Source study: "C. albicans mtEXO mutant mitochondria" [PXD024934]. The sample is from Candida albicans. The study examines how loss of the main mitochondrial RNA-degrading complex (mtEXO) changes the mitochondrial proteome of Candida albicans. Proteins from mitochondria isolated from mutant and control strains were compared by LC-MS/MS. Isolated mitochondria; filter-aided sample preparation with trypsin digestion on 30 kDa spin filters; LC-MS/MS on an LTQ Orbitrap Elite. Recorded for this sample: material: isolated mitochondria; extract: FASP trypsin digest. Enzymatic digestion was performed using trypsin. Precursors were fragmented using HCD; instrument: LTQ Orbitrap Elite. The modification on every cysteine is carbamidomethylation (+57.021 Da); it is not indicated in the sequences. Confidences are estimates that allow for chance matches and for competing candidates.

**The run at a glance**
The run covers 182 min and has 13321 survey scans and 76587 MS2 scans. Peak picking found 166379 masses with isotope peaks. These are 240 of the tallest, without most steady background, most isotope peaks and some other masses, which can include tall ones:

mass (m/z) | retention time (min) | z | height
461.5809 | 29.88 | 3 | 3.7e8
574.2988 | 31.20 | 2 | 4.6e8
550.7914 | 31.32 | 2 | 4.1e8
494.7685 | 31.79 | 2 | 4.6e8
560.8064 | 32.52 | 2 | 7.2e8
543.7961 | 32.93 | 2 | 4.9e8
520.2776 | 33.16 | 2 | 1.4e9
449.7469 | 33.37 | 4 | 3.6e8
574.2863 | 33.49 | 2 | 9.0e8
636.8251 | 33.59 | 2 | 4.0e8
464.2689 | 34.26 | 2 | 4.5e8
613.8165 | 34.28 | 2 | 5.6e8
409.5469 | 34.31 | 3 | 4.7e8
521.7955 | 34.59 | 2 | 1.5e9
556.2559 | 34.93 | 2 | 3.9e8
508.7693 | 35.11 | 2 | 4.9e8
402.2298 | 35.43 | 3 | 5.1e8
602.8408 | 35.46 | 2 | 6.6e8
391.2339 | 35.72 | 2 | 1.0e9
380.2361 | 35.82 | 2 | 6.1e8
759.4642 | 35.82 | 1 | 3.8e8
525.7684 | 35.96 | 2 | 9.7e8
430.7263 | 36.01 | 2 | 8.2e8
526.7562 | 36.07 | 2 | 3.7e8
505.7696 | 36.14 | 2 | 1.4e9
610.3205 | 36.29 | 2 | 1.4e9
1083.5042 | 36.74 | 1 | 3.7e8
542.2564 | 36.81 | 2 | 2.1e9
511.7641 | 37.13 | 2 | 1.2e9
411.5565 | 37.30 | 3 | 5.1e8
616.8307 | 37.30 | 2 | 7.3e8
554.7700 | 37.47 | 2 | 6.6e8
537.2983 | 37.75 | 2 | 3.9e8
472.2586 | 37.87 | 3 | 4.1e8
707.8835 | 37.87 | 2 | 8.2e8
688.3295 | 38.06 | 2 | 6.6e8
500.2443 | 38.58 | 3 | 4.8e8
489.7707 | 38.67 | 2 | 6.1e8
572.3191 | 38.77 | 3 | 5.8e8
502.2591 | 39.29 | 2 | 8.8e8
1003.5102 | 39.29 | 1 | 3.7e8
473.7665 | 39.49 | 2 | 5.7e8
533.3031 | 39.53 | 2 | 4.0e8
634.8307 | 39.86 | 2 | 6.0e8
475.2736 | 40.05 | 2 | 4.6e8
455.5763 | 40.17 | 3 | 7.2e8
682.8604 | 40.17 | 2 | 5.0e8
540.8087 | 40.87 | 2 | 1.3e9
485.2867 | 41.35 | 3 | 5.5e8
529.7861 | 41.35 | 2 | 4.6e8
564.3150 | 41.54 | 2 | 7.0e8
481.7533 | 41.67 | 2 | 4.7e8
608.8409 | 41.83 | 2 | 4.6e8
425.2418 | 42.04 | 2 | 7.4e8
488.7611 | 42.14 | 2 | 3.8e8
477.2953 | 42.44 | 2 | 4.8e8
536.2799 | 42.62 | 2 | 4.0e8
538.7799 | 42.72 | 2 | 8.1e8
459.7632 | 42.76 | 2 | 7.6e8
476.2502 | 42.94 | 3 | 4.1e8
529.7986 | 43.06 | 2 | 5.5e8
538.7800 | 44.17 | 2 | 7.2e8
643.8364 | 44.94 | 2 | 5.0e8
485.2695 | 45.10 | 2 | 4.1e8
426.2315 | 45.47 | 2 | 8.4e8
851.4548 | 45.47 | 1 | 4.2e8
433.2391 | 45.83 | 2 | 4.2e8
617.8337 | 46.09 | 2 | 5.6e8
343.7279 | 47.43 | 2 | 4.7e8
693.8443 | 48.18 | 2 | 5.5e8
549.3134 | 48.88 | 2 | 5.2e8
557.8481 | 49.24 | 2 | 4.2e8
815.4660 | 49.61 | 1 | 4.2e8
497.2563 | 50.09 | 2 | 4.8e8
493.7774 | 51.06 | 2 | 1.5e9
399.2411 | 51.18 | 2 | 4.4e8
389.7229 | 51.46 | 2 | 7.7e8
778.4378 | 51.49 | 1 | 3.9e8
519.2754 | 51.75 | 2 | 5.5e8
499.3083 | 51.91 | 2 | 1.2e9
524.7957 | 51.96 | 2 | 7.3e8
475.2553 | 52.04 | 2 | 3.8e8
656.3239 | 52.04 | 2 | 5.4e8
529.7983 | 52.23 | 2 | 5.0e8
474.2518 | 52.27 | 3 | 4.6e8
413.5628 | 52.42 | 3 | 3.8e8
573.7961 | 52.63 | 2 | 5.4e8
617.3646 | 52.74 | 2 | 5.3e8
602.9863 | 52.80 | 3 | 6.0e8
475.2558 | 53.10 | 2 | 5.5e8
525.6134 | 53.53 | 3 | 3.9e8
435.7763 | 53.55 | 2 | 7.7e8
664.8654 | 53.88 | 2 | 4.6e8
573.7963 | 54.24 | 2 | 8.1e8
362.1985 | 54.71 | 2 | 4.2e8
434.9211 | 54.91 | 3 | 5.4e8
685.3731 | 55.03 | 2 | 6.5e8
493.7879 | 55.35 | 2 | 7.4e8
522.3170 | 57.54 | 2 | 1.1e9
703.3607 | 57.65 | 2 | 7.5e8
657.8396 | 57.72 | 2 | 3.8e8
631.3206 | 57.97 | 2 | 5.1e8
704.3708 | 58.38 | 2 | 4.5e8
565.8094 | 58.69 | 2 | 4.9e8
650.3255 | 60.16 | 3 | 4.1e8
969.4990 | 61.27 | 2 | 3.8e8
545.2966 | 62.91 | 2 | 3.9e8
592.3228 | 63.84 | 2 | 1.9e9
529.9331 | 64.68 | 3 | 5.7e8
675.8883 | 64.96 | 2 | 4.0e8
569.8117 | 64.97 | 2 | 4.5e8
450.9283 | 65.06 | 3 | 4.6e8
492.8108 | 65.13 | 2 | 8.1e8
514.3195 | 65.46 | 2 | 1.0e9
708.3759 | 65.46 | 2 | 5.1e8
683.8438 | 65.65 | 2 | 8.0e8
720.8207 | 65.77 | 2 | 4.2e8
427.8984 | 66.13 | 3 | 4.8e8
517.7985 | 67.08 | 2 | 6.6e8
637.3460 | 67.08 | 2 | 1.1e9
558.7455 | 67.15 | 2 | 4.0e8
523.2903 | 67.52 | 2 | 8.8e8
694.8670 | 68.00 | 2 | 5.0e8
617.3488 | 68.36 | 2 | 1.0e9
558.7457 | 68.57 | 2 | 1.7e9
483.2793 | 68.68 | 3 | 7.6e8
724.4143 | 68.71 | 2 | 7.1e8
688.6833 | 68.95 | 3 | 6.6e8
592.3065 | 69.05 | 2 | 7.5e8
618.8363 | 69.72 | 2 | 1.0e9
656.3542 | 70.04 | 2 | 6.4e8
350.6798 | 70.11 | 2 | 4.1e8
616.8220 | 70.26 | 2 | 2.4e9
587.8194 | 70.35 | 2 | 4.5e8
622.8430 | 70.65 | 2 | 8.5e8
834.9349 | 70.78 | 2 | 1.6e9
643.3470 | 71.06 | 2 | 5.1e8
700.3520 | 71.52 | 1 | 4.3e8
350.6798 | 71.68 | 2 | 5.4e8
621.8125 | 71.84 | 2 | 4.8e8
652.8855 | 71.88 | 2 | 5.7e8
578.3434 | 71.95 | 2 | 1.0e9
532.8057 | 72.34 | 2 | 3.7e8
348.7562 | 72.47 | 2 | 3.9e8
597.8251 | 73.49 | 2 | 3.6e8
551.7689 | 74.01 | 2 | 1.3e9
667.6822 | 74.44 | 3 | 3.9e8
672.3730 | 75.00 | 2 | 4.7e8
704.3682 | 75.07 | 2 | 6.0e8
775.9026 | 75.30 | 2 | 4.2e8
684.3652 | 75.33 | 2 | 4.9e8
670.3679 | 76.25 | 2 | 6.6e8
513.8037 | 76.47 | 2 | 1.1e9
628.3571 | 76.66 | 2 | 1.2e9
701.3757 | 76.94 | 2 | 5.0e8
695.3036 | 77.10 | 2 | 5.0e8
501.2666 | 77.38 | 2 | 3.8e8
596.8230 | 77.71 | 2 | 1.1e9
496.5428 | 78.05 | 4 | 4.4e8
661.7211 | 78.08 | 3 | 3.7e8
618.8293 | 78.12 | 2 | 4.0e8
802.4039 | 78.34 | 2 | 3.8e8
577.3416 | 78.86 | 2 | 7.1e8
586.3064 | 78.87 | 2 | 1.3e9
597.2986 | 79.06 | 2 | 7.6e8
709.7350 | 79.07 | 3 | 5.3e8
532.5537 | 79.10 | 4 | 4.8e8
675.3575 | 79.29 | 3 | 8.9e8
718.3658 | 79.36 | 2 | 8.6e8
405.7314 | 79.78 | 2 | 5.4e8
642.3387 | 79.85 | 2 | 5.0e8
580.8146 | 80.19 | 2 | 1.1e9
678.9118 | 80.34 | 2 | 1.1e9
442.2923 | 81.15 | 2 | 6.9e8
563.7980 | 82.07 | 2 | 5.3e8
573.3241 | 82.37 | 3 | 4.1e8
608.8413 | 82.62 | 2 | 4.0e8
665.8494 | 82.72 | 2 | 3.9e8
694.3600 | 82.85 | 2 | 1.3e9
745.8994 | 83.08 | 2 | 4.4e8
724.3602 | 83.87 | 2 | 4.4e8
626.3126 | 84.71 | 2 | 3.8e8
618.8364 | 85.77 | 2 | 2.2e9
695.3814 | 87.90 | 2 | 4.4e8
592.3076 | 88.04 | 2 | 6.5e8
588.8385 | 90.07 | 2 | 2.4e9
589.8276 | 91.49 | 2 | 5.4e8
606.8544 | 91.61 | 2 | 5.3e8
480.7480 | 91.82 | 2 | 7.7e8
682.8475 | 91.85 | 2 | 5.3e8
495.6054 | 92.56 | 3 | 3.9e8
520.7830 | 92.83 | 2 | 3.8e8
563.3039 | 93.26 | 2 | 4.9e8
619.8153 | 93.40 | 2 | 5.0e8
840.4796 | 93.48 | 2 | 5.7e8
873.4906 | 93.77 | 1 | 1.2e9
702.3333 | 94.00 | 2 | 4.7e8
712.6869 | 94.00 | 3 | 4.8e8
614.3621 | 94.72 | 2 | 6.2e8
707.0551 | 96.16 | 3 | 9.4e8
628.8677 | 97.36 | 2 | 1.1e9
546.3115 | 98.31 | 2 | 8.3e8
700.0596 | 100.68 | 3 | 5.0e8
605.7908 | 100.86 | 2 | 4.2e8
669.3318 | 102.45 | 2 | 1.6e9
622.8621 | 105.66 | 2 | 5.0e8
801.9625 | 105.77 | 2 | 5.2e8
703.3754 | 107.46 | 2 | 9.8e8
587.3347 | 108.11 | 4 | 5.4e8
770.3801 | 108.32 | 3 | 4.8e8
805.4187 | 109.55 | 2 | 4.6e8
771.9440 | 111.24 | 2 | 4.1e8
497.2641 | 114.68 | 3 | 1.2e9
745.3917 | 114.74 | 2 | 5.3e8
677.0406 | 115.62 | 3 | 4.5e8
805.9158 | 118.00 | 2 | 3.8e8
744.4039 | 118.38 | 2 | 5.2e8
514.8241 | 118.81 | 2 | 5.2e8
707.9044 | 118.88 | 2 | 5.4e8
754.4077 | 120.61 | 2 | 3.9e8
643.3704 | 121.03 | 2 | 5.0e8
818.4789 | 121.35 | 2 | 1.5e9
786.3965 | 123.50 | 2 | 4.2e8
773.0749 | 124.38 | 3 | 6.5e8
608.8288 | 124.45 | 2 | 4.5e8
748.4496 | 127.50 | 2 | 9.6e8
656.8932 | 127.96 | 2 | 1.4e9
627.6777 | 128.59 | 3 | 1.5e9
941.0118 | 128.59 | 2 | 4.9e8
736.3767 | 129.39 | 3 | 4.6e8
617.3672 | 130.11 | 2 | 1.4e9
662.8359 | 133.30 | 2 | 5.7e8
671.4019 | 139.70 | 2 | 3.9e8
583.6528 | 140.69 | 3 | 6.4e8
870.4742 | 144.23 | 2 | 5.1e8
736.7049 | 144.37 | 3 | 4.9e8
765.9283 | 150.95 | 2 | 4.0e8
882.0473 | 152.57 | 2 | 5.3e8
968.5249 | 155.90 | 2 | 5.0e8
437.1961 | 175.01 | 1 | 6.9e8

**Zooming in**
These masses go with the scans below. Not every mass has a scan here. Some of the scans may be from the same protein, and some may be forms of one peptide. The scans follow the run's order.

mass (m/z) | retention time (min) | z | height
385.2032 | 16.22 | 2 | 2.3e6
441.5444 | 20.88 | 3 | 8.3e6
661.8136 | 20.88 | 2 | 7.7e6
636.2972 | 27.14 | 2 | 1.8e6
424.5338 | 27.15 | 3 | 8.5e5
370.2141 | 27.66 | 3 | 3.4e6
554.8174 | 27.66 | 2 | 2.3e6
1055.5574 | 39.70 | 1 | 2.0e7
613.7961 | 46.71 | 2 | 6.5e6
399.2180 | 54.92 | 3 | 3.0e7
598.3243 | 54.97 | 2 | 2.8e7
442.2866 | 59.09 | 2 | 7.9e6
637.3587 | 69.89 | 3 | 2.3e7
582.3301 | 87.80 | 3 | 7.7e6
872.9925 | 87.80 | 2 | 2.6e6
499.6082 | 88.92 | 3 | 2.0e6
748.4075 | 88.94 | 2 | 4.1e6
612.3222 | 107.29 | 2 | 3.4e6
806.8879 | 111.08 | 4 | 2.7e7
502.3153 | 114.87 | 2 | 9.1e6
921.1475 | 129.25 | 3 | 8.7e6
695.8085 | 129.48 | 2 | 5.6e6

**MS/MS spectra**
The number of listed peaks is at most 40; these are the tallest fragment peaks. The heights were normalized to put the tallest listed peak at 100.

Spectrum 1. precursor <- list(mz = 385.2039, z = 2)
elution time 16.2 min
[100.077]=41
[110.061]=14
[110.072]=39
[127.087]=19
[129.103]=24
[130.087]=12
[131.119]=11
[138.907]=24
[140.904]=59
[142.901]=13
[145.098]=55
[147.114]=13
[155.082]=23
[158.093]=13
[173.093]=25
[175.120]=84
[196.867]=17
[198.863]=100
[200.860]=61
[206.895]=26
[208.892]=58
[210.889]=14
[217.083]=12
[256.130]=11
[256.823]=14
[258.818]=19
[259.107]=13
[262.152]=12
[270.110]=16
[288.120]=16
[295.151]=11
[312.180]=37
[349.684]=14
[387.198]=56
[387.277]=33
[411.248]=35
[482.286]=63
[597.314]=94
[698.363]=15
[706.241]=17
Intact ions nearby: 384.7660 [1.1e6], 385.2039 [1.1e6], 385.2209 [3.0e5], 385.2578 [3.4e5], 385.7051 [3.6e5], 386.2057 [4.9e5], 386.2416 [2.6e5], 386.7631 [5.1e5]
Interpreted peaks:
110.072 → imm(H)
145.098 → a2
155.082 → b2-H2O
158.093 → y1-NH3
173.093 → b2
175.120 → y1
217.083 → int(TD)
270.110 → b3-H2O
288.120 → b3
295.151 → y2-NH3
312.180 → y2
349.684 → y6(2+)
411.248 → y3
482.286 → y4
597.314 → y5
698.363 → y6
ID: ATDAVHR
Certainty: firm, 99%
Protein: Uncharacterized protein (CAALFM_C105790WA, A0A1D8PDP5)

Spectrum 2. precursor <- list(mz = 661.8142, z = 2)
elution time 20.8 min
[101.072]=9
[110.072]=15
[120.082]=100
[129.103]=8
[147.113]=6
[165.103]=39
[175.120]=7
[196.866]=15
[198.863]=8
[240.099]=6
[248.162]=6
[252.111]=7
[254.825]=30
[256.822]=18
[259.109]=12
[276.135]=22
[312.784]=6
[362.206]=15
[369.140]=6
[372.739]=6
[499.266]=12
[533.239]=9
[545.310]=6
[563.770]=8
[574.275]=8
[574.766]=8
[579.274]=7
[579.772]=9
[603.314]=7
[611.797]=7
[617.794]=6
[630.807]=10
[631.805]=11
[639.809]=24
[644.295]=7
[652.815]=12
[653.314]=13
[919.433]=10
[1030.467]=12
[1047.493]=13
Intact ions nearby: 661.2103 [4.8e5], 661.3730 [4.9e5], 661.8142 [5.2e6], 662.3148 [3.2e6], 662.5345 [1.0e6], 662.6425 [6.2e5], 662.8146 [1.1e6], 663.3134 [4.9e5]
Interpreted peaks:
101.072 → imm(Q)
110.072 → imm(H)
120.082 → imm(F)
129.103 → y1-H2O
147.113 → y1
248.162 → y2
252.111 → int(HN)
259.109 → b2-NH3
276.135 → b2
362.206 → y3
499.266 → y4
533.239 → b4
579.274 → y9-H2O(2+)
579.772 → y9-NH3(2+)
652.815 → prec-H2O(2+)
653.314 → prec-H2O(2+)+i
919.433 → y7
1030.467 → y8-NH3
1047.493 → y8
ID: FQQEQYHNTK
Certainty: firm, 99%
Protein: Uncharacterized protein (CAALFM_C105790WA, A0A1D8PDP5)

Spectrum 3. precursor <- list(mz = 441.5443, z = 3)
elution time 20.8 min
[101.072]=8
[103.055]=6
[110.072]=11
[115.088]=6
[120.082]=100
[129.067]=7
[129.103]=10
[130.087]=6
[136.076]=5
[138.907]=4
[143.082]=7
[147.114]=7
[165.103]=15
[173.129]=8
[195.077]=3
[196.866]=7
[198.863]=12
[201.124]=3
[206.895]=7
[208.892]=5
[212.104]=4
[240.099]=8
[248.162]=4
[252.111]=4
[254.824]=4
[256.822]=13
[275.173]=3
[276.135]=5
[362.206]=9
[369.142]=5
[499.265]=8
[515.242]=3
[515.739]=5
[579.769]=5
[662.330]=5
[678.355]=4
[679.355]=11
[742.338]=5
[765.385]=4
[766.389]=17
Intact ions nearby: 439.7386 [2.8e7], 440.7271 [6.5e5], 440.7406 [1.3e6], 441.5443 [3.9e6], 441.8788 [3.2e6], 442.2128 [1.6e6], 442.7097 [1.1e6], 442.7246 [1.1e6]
Same neutral mass as scan 2, in a different charge state and at about the same time. The peaks in common include that scan's b2, y1, y2, y3 and y4.
Interpreted peaks:
101.072 → imm(Q)
110.072 → imm(H)
120.082 → imm(F)
129.103 → y1-H2O
130.087 → y1-NH3
136.076 → imm(Y)
147.114 → y1
248.162 → y2
252.111 → int(HN)
276.135 → b2
362.206 → y3
499.265 → y4
515.242 → y8-H2O(2+)
515.739 → y8-NH3(2+)
579.769 → y9-NH3(2+)
662.330 → y5
ID: FQQEQYHNTK
Certainty: firm, 99%
Protein: Uncharacterized protein (CAALFM_C105790WA, A0A1D8PDP5)

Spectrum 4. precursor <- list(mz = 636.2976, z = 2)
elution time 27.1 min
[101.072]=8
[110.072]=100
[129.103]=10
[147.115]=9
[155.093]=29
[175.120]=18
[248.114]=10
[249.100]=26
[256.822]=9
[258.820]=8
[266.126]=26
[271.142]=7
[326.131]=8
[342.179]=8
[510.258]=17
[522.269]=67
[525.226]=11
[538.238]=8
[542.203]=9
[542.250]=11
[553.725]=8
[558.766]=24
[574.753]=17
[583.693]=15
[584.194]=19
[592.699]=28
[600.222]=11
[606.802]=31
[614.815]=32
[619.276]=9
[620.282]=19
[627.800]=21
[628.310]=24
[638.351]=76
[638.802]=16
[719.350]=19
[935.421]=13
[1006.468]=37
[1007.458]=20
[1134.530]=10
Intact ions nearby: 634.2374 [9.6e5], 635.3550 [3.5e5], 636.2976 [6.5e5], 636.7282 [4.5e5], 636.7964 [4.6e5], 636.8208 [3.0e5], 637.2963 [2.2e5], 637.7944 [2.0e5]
Interpreted peaks:
101.072 → imm(Q)
110.072 → imm(H)
175.120 → y1
248.114 → b2-H2O
249.100 → b2-NH3
266.126 → b2
558.766 → y10-H2O(2+)
620.282 → y5
719.350 → y6
935.421 → y8
1006.468 → y9
1134.530 → y10
ID: HQATDVGEQMR
Certainty: good, 95%
Protein: Inositol hexakisphosphate and diphosphoinositol-pentakisphosphate kinase (FOB64_003654, A0A8H6BY83)

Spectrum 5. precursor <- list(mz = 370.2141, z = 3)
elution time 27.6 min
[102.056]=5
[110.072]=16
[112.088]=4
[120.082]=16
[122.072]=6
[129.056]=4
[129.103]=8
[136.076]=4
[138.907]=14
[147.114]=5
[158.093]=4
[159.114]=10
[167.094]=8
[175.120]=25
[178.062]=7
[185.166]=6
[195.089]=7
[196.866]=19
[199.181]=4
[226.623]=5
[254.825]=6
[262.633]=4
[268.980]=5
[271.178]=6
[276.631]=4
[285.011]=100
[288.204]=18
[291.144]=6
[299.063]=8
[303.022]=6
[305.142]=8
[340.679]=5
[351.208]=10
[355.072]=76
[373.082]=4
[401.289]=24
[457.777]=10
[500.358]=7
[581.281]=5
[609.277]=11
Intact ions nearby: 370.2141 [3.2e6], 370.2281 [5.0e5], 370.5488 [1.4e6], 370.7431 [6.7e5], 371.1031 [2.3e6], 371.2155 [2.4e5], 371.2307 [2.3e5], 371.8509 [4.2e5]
Interpreted peaks:
102.056 → imm(E)
110.072 → imm(H)
112.088 → imm(R-NH3)
158.093 → y1-NH3
167.094 → a2
175.120 → y1
195.089 → b2
271.178 → y2-NH3
288.204 → y2
305.142 → b5(2+)
351.208 → y8(3+)
401.289 → y3
457.777 → y7(2+)
500.358 → y4
581.281 → a5
609.277 → b5
ID: GHREEVIIR
Certainty: firm, 99%
Protein: Inositol hexakisphosphate and diphosphoinositol-pentakisphosphate kinase (FOB64_003654, A0A8H6BY83)

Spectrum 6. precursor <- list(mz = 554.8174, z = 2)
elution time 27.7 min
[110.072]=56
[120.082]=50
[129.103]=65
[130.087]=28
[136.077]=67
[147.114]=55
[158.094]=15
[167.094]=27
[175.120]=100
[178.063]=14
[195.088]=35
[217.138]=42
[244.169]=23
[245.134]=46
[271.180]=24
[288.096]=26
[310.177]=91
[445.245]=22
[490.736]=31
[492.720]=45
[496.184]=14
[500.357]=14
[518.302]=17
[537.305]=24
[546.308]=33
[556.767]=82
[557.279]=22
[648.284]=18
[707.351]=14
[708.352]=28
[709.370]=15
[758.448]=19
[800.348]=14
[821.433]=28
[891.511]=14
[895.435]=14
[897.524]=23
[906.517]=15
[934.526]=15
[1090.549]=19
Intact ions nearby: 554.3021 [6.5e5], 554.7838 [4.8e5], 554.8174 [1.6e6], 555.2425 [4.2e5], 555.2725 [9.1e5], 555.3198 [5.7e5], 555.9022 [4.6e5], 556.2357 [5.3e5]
Same neutral mass as scan 5, at another charge and at about the same time. Shared peaks include scan 5's b2, y1 and y4.
Interpreted peaks:
110.072 → imm(H)
158.094 → y1-NH3
167.094 → a2
175.120 → y1
195.088 → b2
271.180 → y2-NH3
500.357 → y4
546.308 → prec-NH3(2+)
708.352 → b6
758.448 → y6
821.433 → b7
897.524 → y7-NH3
906.517 → a8
934.526 → b8
ID: GHREEVIIR
Certainty: firm, 99%
Protein: Inositol hexakisphosphate and diphosphoinositol-pentakisphosphate kinase (FOB64_003654, A0A8H6BY83)

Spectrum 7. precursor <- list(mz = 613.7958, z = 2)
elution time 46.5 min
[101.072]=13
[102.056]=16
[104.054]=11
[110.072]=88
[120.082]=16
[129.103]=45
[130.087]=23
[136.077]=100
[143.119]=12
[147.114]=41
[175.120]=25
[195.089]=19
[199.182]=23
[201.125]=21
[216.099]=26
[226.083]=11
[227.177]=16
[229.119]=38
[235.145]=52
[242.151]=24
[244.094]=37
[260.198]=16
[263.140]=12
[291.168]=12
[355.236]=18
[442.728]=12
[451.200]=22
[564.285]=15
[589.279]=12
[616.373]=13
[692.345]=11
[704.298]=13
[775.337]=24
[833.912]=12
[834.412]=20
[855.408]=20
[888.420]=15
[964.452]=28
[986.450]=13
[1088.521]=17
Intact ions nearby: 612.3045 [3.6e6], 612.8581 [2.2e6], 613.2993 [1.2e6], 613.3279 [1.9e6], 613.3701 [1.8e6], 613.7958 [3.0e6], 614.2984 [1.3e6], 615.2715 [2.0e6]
Interpreted peaks:
102.056 → imm(E)
129.103 → y1-H2O
130.087 → y1-NH3
136.077 → imm(Y)
147.114 → y1
235.145 → a2
263.140 → b2
964.452 → y8
ID: YVTELTDEEK
Certainty: tentative, 60%
Protein: Inositol hexakisphosphate and diphosphoinositol-pentakisphosphate kinase (FOB64_003654, A0A8H6BY83), if the peptide is right

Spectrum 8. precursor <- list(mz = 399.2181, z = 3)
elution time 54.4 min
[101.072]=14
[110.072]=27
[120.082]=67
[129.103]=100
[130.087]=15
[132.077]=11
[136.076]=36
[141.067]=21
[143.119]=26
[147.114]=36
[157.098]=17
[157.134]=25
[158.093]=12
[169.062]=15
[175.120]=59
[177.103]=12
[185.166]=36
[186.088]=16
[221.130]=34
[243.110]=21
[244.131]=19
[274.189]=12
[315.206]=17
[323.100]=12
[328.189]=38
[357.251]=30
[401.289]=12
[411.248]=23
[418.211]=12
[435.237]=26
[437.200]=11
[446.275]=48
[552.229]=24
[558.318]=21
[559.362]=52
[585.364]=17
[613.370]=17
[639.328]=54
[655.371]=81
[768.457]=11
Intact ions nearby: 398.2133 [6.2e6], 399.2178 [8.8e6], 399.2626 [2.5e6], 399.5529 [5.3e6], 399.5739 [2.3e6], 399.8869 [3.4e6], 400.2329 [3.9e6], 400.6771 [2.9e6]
Interpreted peaks:
101.072 → imm(Q)
110.072 → imm(H)
120.082 → imm(F)
158.093 → a2
169.062 → b2-NH3
175.120 → y1
186.088 → b2
274.189 → y2
328.189 → y5(2+)
411.248 → y3
558.318 → y4
655.371 → y5
768.457 → y6
ID: ANNQLPFHVR
Certainty: firm, 99%
Protein: Uncharacterized protein (CAALFM_C105790WA, A0A1D8PDP5)

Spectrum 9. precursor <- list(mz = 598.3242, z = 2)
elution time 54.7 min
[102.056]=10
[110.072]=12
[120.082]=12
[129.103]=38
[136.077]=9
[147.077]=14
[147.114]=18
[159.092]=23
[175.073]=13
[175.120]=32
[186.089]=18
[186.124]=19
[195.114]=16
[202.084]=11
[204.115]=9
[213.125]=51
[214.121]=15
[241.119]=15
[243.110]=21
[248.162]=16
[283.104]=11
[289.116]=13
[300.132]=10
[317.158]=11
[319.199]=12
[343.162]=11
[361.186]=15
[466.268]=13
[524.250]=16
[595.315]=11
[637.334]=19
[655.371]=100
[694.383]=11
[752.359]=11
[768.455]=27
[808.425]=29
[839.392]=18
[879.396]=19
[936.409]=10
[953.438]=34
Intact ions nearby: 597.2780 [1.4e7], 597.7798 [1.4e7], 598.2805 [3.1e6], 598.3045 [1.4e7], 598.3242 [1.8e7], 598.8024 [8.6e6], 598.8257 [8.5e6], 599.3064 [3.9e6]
The same neutral mass as scan 8, in a different charge state and at about the same time. Shared peaks include that scan's b2, y1, y5 and y6.
Interpreted peaks:
110.072 → imm(H)
120.082 → imm(F)
175.120 → y1
186.089 → b2
283.104 → b3-NH3
300.132 → b3
524.250 → b5-NH3
655.371 → y5
768.455 → y6
ID: ANNQLPFHVR
Certainty: firm, 99%
Protein: Uncharacterized protein (CAALFM_C105790WA, A0A1D8PDP5)
Likely interfering peptide: SSNVNVEFATK, 2+, precursor 598.30. Ions: y1 147.114, b2 175.073, y2 248.162, b3 289.116, y3 319.199, y4 466.268, y5 595.315, y6 694.383, y7 808.425

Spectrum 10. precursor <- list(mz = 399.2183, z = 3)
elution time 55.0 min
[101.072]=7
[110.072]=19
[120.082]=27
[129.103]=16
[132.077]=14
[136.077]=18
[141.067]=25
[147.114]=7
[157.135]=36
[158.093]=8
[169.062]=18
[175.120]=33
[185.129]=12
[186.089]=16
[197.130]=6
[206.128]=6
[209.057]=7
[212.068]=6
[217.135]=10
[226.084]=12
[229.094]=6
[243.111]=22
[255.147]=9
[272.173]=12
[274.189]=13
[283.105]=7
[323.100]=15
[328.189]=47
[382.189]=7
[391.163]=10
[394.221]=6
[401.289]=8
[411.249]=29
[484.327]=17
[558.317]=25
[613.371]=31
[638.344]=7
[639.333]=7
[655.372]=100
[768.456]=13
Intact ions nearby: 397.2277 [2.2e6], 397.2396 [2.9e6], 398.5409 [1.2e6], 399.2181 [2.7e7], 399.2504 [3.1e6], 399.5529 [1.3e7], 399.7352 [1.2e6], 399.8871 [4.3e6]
The same precursor as scan 8. Recurring here: scan 8's b2, y1, y2, y3, y4, y5, y5(2+) and y6.
Interpreted peaks:
101.072 → imm(Q)
110.072 → imm(H)
120.082 → imm(F)
158.093 → a2
169.062 → b2-NH3
175.120 → y1
186.089 → b2
206.128 → y3(2+)
229.094 → int(NN)
243.111 → int(NQ)
274.189 → y2
283.105 → b3-NH3
328.189 → y5(2+)
382.189 → int(PFH)
394.221 → y3-NH3
411.249 → y3
558.317 → y4
638.344 → y5-NH3
655.372 → y5
768.456 → y6
ID: ANNQLPFHVR
Certainty: firm, 99%
Protein: Uncharacterized protein (CAALFM_C105790WA, A0A1D8PDP5)

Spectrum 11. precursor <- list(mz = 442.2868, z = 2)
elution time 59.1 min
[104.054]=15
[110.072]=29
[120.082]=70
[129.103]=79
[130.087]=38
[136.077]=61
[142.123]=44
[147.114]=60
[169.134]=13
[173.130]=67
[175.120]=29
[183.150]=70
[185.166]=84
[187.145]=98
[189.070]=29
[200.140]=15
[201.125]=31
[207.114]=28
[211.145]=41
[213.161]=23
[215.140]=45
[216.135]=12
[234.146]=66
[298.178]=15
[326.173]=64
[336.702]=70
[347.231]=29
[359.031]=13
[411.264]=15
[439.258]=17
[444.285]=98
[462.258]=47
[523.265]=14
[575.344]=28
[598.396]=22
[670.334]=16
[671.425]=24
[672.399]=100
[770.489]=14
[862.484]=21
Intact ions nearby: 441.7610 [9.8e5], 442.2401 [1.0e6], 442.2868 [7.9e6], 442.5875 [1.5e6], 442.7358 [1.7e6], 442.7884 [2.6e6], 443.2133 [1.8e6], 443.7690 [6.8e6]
Interpreted peaks:
129.103 → y1-H2O
130.087 → y1-NH3
147.114 → y1
185.166 → a2
213.161 → b2
216.135 → y2-H2O
234.146 → y2
298.178 → int(PIS)
347.231 → y3
411.264 → int(IPIS)
444.285 → y4
770.489 → y7
ID: IVNIPISK
Certainty: firm, 99%
Protein: Small heat shock protein 21 (HSP21, Q5AHH4)

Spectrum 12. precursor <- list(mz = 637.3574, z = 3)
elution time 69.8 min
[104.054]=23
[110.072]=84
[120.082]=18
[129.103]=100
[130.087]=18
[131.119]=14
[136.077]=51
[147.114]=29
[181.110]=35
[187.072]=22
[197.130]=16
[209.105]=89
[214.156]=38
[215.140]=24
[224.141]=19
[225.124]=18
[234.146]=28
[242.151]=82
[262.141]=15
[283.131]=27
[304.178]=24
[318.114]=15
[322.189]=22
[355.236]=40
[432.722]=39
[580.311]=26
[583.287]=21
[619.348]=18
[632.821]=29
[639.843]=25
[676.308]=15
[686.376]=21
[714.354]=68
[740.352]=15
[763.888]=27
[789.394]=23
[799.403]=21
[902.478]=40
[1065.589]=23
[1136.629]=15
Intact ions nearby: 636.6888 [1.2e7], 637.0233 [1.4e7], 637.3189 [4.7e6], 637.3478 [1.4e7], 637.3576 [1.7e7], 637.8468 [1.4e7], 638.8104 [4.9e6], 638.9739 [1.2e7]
Interpreted peaks:
129.103 → y1-H2O
130.087 → y1-NH3
147.114 → y1
181.110 → y3(2+)
214.156 → a2
224.141 → b2-H2O
225.124 → b2-NH3
242.151 → b2
262.141 → y2
355.236 → b3
686.376 → y6
ID: IQLKPTLNAENPEVVDK with an M+2 precursor
Certainty: good, 85%
Protein: Inositol hexakisphosphate and diphosphoinositol-pentakisphosphate kinase (FOB64_003654, A0A8H6BY83)

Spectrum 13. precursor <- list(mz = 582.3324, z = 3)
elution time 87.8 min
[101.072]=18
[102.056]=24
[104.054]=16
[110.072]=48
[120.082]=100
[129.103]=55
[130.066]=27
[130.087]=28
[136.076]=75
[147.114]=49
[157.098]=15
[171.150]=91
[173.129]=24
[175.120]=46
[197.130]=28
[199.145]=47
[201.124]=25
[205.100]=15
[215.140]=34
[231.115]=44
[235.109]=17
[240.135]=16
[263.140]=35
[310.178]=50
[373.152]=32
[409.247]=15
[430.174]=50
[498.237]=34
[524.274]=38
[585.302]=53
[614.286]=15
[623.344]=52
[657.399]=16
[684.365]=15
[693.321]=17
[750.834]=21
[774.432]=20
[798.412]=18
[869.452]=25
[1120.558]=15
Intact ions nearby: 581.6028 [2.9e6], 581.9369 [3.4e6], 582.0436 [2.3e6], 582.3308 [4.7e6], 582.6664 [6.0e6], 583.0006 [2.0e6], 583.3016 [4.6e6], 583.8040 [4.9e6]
Interpreted peaks:
102.056 → imm(E)
110.072 → imm(H)
171.150 → a2
175.120 → y1
199.145 → b2
585.302 → y5
684.365 → y6
798.412 → y7
869.452 → y8
1120.558 → y10
ID: VVLSILNHANVPSPER
Certainty: good, 90%
Protein: Inositol hexakisphosphate and diphosphoinositol-pentakisphosphate kinase (FOB64_003654, A0A8H6BY83)

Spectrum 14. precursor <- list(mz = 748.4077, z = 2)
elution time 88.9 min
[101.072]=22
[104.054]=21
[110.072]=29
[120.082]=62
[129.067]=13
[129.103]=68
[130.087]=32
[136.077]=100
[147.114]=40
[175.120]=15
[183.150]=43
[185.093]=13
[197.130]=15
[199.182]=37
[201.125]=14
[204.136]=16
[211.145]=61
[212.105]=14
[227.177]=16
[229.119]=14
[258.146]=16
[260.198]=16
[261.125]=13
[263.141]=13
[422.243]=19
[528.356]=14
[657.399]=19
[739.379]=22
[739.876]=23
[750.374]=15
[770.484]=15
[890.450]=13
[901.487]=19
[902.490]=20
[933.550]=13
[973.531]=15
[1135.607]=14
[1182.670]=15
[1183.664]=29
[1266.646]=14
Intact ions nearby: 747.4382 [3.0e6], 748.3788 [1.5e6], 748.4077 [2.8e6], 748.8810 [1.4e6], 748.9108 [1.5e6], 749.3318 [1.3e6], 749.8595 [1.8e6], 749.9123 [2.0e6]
Interpreted peaks:
101.072 → imm(Q)
104.054 → imm(M)
120.082 → imm(F)
129.103 → y1-H2O
130.087 → y1-NH3
136.077 → imm(Y)
147.114 → y1
258.146 → y2-NH3
422.243 → y3
739.876 → prec-NH3(2+)
ID: KPYMINDLVFQK
Certainty: tentative, 60%
Protein: Inositol hexakisphosphate and diphosphoinositol-pentakisphosphate kinase (FOB64_003654, A0A8H6BY83), if the peptide is right

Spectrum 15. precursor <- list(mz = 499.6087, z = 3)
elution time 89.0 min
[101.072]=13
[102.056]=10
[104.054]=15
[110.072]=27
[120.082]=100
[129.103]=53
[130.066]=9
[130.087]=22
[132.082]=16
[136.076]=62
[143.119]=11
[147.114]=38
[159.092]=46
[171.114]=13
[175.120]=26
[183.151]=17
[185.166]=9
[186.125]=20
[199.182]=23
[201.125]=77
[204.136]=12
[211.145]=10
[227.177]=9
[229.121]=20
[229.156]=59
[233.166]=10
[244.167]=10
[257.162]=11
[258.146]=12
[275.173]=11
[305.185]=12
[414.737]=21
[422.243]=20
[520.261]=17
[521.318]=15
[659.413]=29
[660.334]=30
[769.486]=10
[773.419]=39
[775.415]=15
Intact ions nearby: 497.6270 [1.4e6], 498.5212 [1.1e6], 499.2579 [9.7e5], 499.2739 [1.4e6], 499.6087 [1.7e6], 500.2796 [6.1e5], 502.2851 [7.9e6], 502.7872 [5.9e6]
Interpreted peaks:
101.072 → imm(Q)
104.054 → imm(M)
120.082 → imm(F)
129.103 → y1-H2O
130.087 → y1-NH3
136.076 → imm(Y)
147.114 → y1
257.162 → y2-H2O
258.146 → y2-NH3
275.173 → y2
422.243 → y3
520.261 → b4
ID: KPYMINDLVFQK with an M+1 precursor
Certainty: good, 90%
Protein: Inositol hexakisphosphate and diphosphoinositol-pentakisphosphate kinase (FOB64_003654, A0A8H6BY83)

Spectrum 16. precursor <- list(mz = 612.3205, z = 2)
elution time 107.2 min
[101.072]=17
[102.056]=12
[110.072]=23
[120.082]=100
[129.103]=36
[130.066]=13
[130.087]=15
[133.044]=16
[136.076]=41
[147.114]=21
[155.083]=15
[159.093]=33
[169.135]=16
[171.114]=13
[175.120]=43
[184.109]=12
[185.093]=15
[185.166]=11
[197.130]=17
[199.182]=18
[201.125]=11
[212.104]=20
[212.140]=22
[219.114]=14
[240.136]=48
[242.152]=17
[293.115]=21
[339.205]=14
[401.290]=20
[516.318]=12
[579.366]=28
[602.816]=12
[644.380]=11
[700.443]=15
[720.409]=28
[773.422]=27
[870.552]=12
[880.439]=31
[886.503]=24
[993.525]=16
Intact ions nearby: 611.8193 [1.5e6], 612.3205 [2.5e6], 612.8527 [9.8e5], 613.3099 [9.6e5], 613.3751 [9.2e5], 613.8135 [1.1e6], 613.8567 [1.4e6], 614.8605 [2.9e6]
Interpreted peaks:
101.072 → a1
120.082 → imm(F)
133.044 → imm(C(cam))
175.120 → y1
212.104 → b2-H2O
401.290 → y3
516.318 → y4
602.816 → prec-H2O(2+)
720.409 → y6
880.439 → y7
993.525 → y8
ID: QTICGFDLLR with an M+1 precursor
Certainty: firm, 99%
Protein: Inositol hexakisphosphate and diphosphoinositol-pentakisphosphate kinase (FOB64_003654, A0A8H6BY83)

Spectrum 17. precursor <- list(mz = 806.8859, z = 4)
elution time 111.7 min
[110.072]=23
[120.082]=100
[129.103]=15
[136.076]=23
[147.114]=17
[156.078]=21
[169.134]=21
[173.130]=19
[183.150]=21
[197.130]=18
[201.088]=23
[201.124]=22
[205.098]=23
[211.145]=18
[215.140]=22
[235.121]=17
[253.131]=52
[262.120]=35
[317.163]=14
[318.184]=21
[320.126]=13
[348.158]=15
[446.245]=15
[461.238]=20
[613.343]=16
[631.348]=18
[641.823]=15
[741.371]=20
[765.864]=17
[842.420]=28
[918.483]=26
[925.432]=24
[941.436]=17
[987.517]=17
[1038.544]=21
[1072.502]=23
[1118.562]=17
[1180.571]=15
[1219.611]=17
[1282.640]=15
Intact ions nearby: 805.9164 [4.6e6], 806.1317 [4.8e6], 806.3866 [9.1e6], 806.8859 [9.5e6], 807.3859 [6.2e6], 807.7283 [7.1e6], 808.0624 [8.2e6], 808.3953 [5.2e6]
Interpreted peaks: -
ID: none found

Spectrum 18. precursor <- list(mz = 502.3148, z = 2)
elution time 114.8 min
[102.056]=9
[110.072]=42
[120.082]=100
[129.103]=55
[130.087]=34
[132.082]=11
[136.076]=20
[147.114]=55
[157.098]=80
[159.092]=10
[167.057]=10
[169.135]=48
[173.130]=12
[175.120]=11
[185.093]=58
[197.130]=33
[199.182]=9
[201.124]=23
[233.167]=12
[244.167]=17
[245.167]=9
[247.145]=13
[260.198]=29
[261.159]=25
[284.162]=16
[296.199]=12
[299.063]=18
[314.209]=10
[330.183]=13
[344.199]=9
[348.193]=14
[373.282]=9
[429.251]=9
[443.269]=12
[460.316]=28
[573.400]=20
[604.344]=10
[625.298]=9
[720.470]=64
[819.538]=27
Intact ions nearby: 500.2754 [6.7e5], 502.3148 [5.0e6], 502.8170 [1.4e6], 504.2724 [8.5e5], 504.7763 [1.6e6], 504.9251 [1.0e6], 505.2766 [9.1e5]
Interpreted peaks:
120.082 → imm(F)
129.103 → y1-H2O
130.087 → y1-NH3
147.114 → y1
157.098 → a2
169.135 → int(PV-CO)
173.130 → int(IS-CO)
185.093 → b2
197.130 → int(PV)
201.124 → int(IS)
233.167 → int(FI-CO)
247.145 → int(VF)
260.198 → y2
261.159 → int(FI)
284.162 → b3
296.199 → int(ISL-H2O)
314.209 → int(ISL)
330.183 → int(FIS-H2O)
344.199 → int(PVF)
348.193 → int(FIS)
373.282 → y3
460.316 → y4
573.400 → y5
720.470 → y6
819.538 → y7
ID: SPVFISLLK
Certainty: firm, 99%
Protein: Inositol hexakisphosphate and diphosphoinositol-pentakisphosphate kinase (FOB64_003654, A0A8H6BY83)

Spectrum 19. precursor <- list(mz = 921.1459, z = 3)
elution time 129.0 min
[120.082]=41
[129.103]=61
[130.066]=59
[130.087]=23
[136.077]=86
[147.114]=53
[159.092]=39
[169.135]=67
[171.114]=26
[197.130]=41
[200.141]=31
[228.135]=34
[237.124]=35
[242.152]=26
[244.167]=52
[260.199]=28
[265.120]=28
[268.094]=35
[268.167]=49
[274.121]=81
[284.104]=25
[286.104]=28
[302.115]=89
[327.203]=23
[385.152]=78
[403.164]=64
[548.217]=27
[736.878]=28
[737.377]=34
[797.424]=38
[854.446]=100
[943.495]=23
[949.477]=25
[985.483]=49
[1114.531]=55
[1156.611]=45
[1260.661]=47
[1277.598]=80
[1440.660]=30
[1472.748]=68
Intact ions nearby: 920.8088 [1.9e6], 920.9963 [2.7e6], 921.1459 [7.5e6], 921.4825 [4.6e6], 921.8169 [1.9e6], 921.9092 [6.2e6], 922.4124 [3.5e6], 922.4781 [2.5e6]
Interpreted peaks:
120.082 → imm(F)
129.103 → y1-H2O
130.087 → y1-NH3
136.077 → imm(Y)
147.114 → y1
260.199 → y2
854.446 → b15(2+)
ID: VHGGLKDQDRIFQNVYGTYGHDLK with an M+1 precursor
Certainty: speculative, 25%
Other possibilities: FEKPVNFDDISAEIGEQGVQVTLPK with an M+1 precursor, speculative, 15%; FEKPVNFDDISAEIGEQGVQ(deam)VTLPK, speculative, 5%

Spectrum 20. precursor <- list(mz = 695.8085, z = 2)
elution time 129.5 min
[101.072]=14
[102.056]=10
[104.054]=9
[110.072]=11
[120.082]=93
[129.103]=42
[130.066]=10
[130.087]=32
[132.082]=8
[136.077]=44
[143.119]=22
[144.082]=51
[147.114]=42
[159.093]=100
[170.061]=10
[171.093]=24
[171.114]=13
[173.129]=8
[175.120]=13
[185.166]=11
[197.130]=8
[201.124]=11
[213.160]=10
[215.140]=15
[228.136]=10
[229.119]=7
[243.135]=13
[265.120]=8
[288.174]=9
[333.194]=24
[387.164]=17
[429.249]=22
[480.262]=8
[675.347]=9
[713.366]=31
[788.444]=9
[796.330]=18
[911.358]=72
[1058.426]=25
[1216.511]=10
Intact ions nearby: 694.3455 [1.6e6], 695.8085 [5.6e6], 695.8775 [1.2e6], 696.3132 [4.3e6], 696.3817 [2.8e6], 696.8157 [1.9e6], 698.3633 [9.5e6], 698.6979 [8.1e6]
Interpreted peaks:
120.082 → imm(F)
129.103 → y1-H2O
130.087 → y1-NH3
147.114 → y1
159.093 → imm(W)
333.194 → y2
387.164 → b3
480.262 → y3
796.330 → b6
911.358 → b7
1058.426 → b8
1216.511 → y9-H2O
ID: RDDFFDDFWK
Certainty: firm, 99%
Protein: Small heat shock protein 21 (HSP21, Q5AHH4)

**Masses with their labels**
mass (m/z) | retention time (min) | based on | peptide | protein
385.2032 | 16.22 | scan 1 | ATDAVHR | Uncharacterized protein (A0A1D8PDP5)
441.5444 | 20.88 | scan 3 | FQQEQYHNTK | Uncharacterized protein (A0A1D8PDP5)
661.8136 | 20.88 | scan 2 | FQQEQYHNTK | Uncharacterized protein (A0A1D8PDP5)
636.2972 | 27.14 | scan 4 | HQATDVGEQMR | Inositol hexakisphosphate and diphosphoinositol-pentakisphosphate kinase (A0A8H6BY83)
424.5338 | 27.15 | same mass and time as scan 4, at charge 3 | HQATDVGEQMR | Inositol hexakisphosphate and diphosphoinositol-pentakisphosphate kinase (A0A8H6BY83)
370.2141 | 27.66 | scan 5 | GHREEVIIR | Inositol hexakisphosphate and diphosphoinositol-pentakisphosphate kinase (A0A8H6BY83)
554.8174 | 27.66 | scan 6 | GHREEVIIR | Inositol hexakisphosphate and diphosphoinositol-pentakisphosphate kinase (A0A8H6BY83)
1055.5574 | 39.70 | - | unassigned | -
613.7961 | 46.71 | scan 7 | YVTELTDEEK (uncertain) | Inositol hexakisphosphate and diphosphoinositol-pentakisphosphate kinase (A0A8H6BY83), if the peptide is right
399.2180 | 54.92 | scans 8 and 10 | ANNQLPFHVR | Uncharacterized protein (A0A1D8PDP5)
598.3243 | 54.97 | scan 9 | ANNQLPFHVR | Uncharacterized protein (A0A1D8PDP5)
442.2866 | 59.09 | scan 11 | IVNIPISK | HSP21
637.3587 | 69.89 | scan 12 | IQLKPTLNAENPEVVDK with an M+2 precursor | Inositol hexakisphosphate and diphosphoinositol-pentakisphosphate kinase (A0A8H6BY83)
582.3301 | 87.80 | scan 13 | VVLSILNHANVPSPER | Inositol hexakisphosphate and diphosphoinositol-pentakisphosphate kinase (A0A8H6BY83)
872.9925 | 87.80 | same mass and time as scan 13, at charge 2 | VVLSILNHANVPSPER | Inositol hexakisphosphate and diphosphoinositol-pentakisphosphate kinase (A0A8H6BY83)
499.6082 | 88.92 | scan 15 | KPYMINDLVFQK with an M+1 precursor | Inositol hexakisphosphate and diphosphoinositol-pentakisphosphate kinase (A0A8H6BY83)
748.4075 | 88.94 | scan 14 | KPYMINDLVFQK (uncertain) | Inositol hexakisphosphate and diphosphoinositol-pentakisphosphate kinase (A0A8H6BY83), if the peptide is right
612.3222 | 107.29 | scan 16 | QTICGFDLLR with an M+1 precursor | Inositol hexakisphosphate and diphosphoinositol-pentakisphosphate kinase (A0A8H6BY83)
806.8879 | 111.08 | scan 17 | unassigned | -
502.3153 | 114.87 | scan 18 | SPVFISLLK | Inositol hexakisphosphate and diphosphoinositol-pentakisphosphate kinase (A0A8H6BY83)
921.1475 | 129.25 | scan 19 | VHGGLKDQDRIFQNVYGTYGHDLK with an M+1 precursor (only a guess) | -
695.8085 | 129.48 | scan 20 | RDDFFDDFWK | HSP21

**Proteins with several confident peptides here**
- Scans 1, 2, 3, 8, 9 and 10: 3 peptides of Uncharacterized protein (CAALFM_C105790WA, A0A1D8PDP5). These scans cover residues 2-18 and 55-64 of its 69 residues.
- Scans 4, 5, 6, 12, 13, 15, 16 and 18: 7 peptides of Inositol hexakisphosphate and diphosphoinositol-pentakisphosphate kinase (FOB64_003654, A0A8H6BY83). These scans cover residues 320-331, 338-353, 533-542, 632-649, 693-709 and 726-736 of its 1203 residues. Scans 7 and 14 may belong here too.
- Scans 11 and 20: 2 peptides of Small heat shock protein 21 (HSP21, Q5AHH4). These scans cover residues 62-71 and 177-184 of its 189 residues.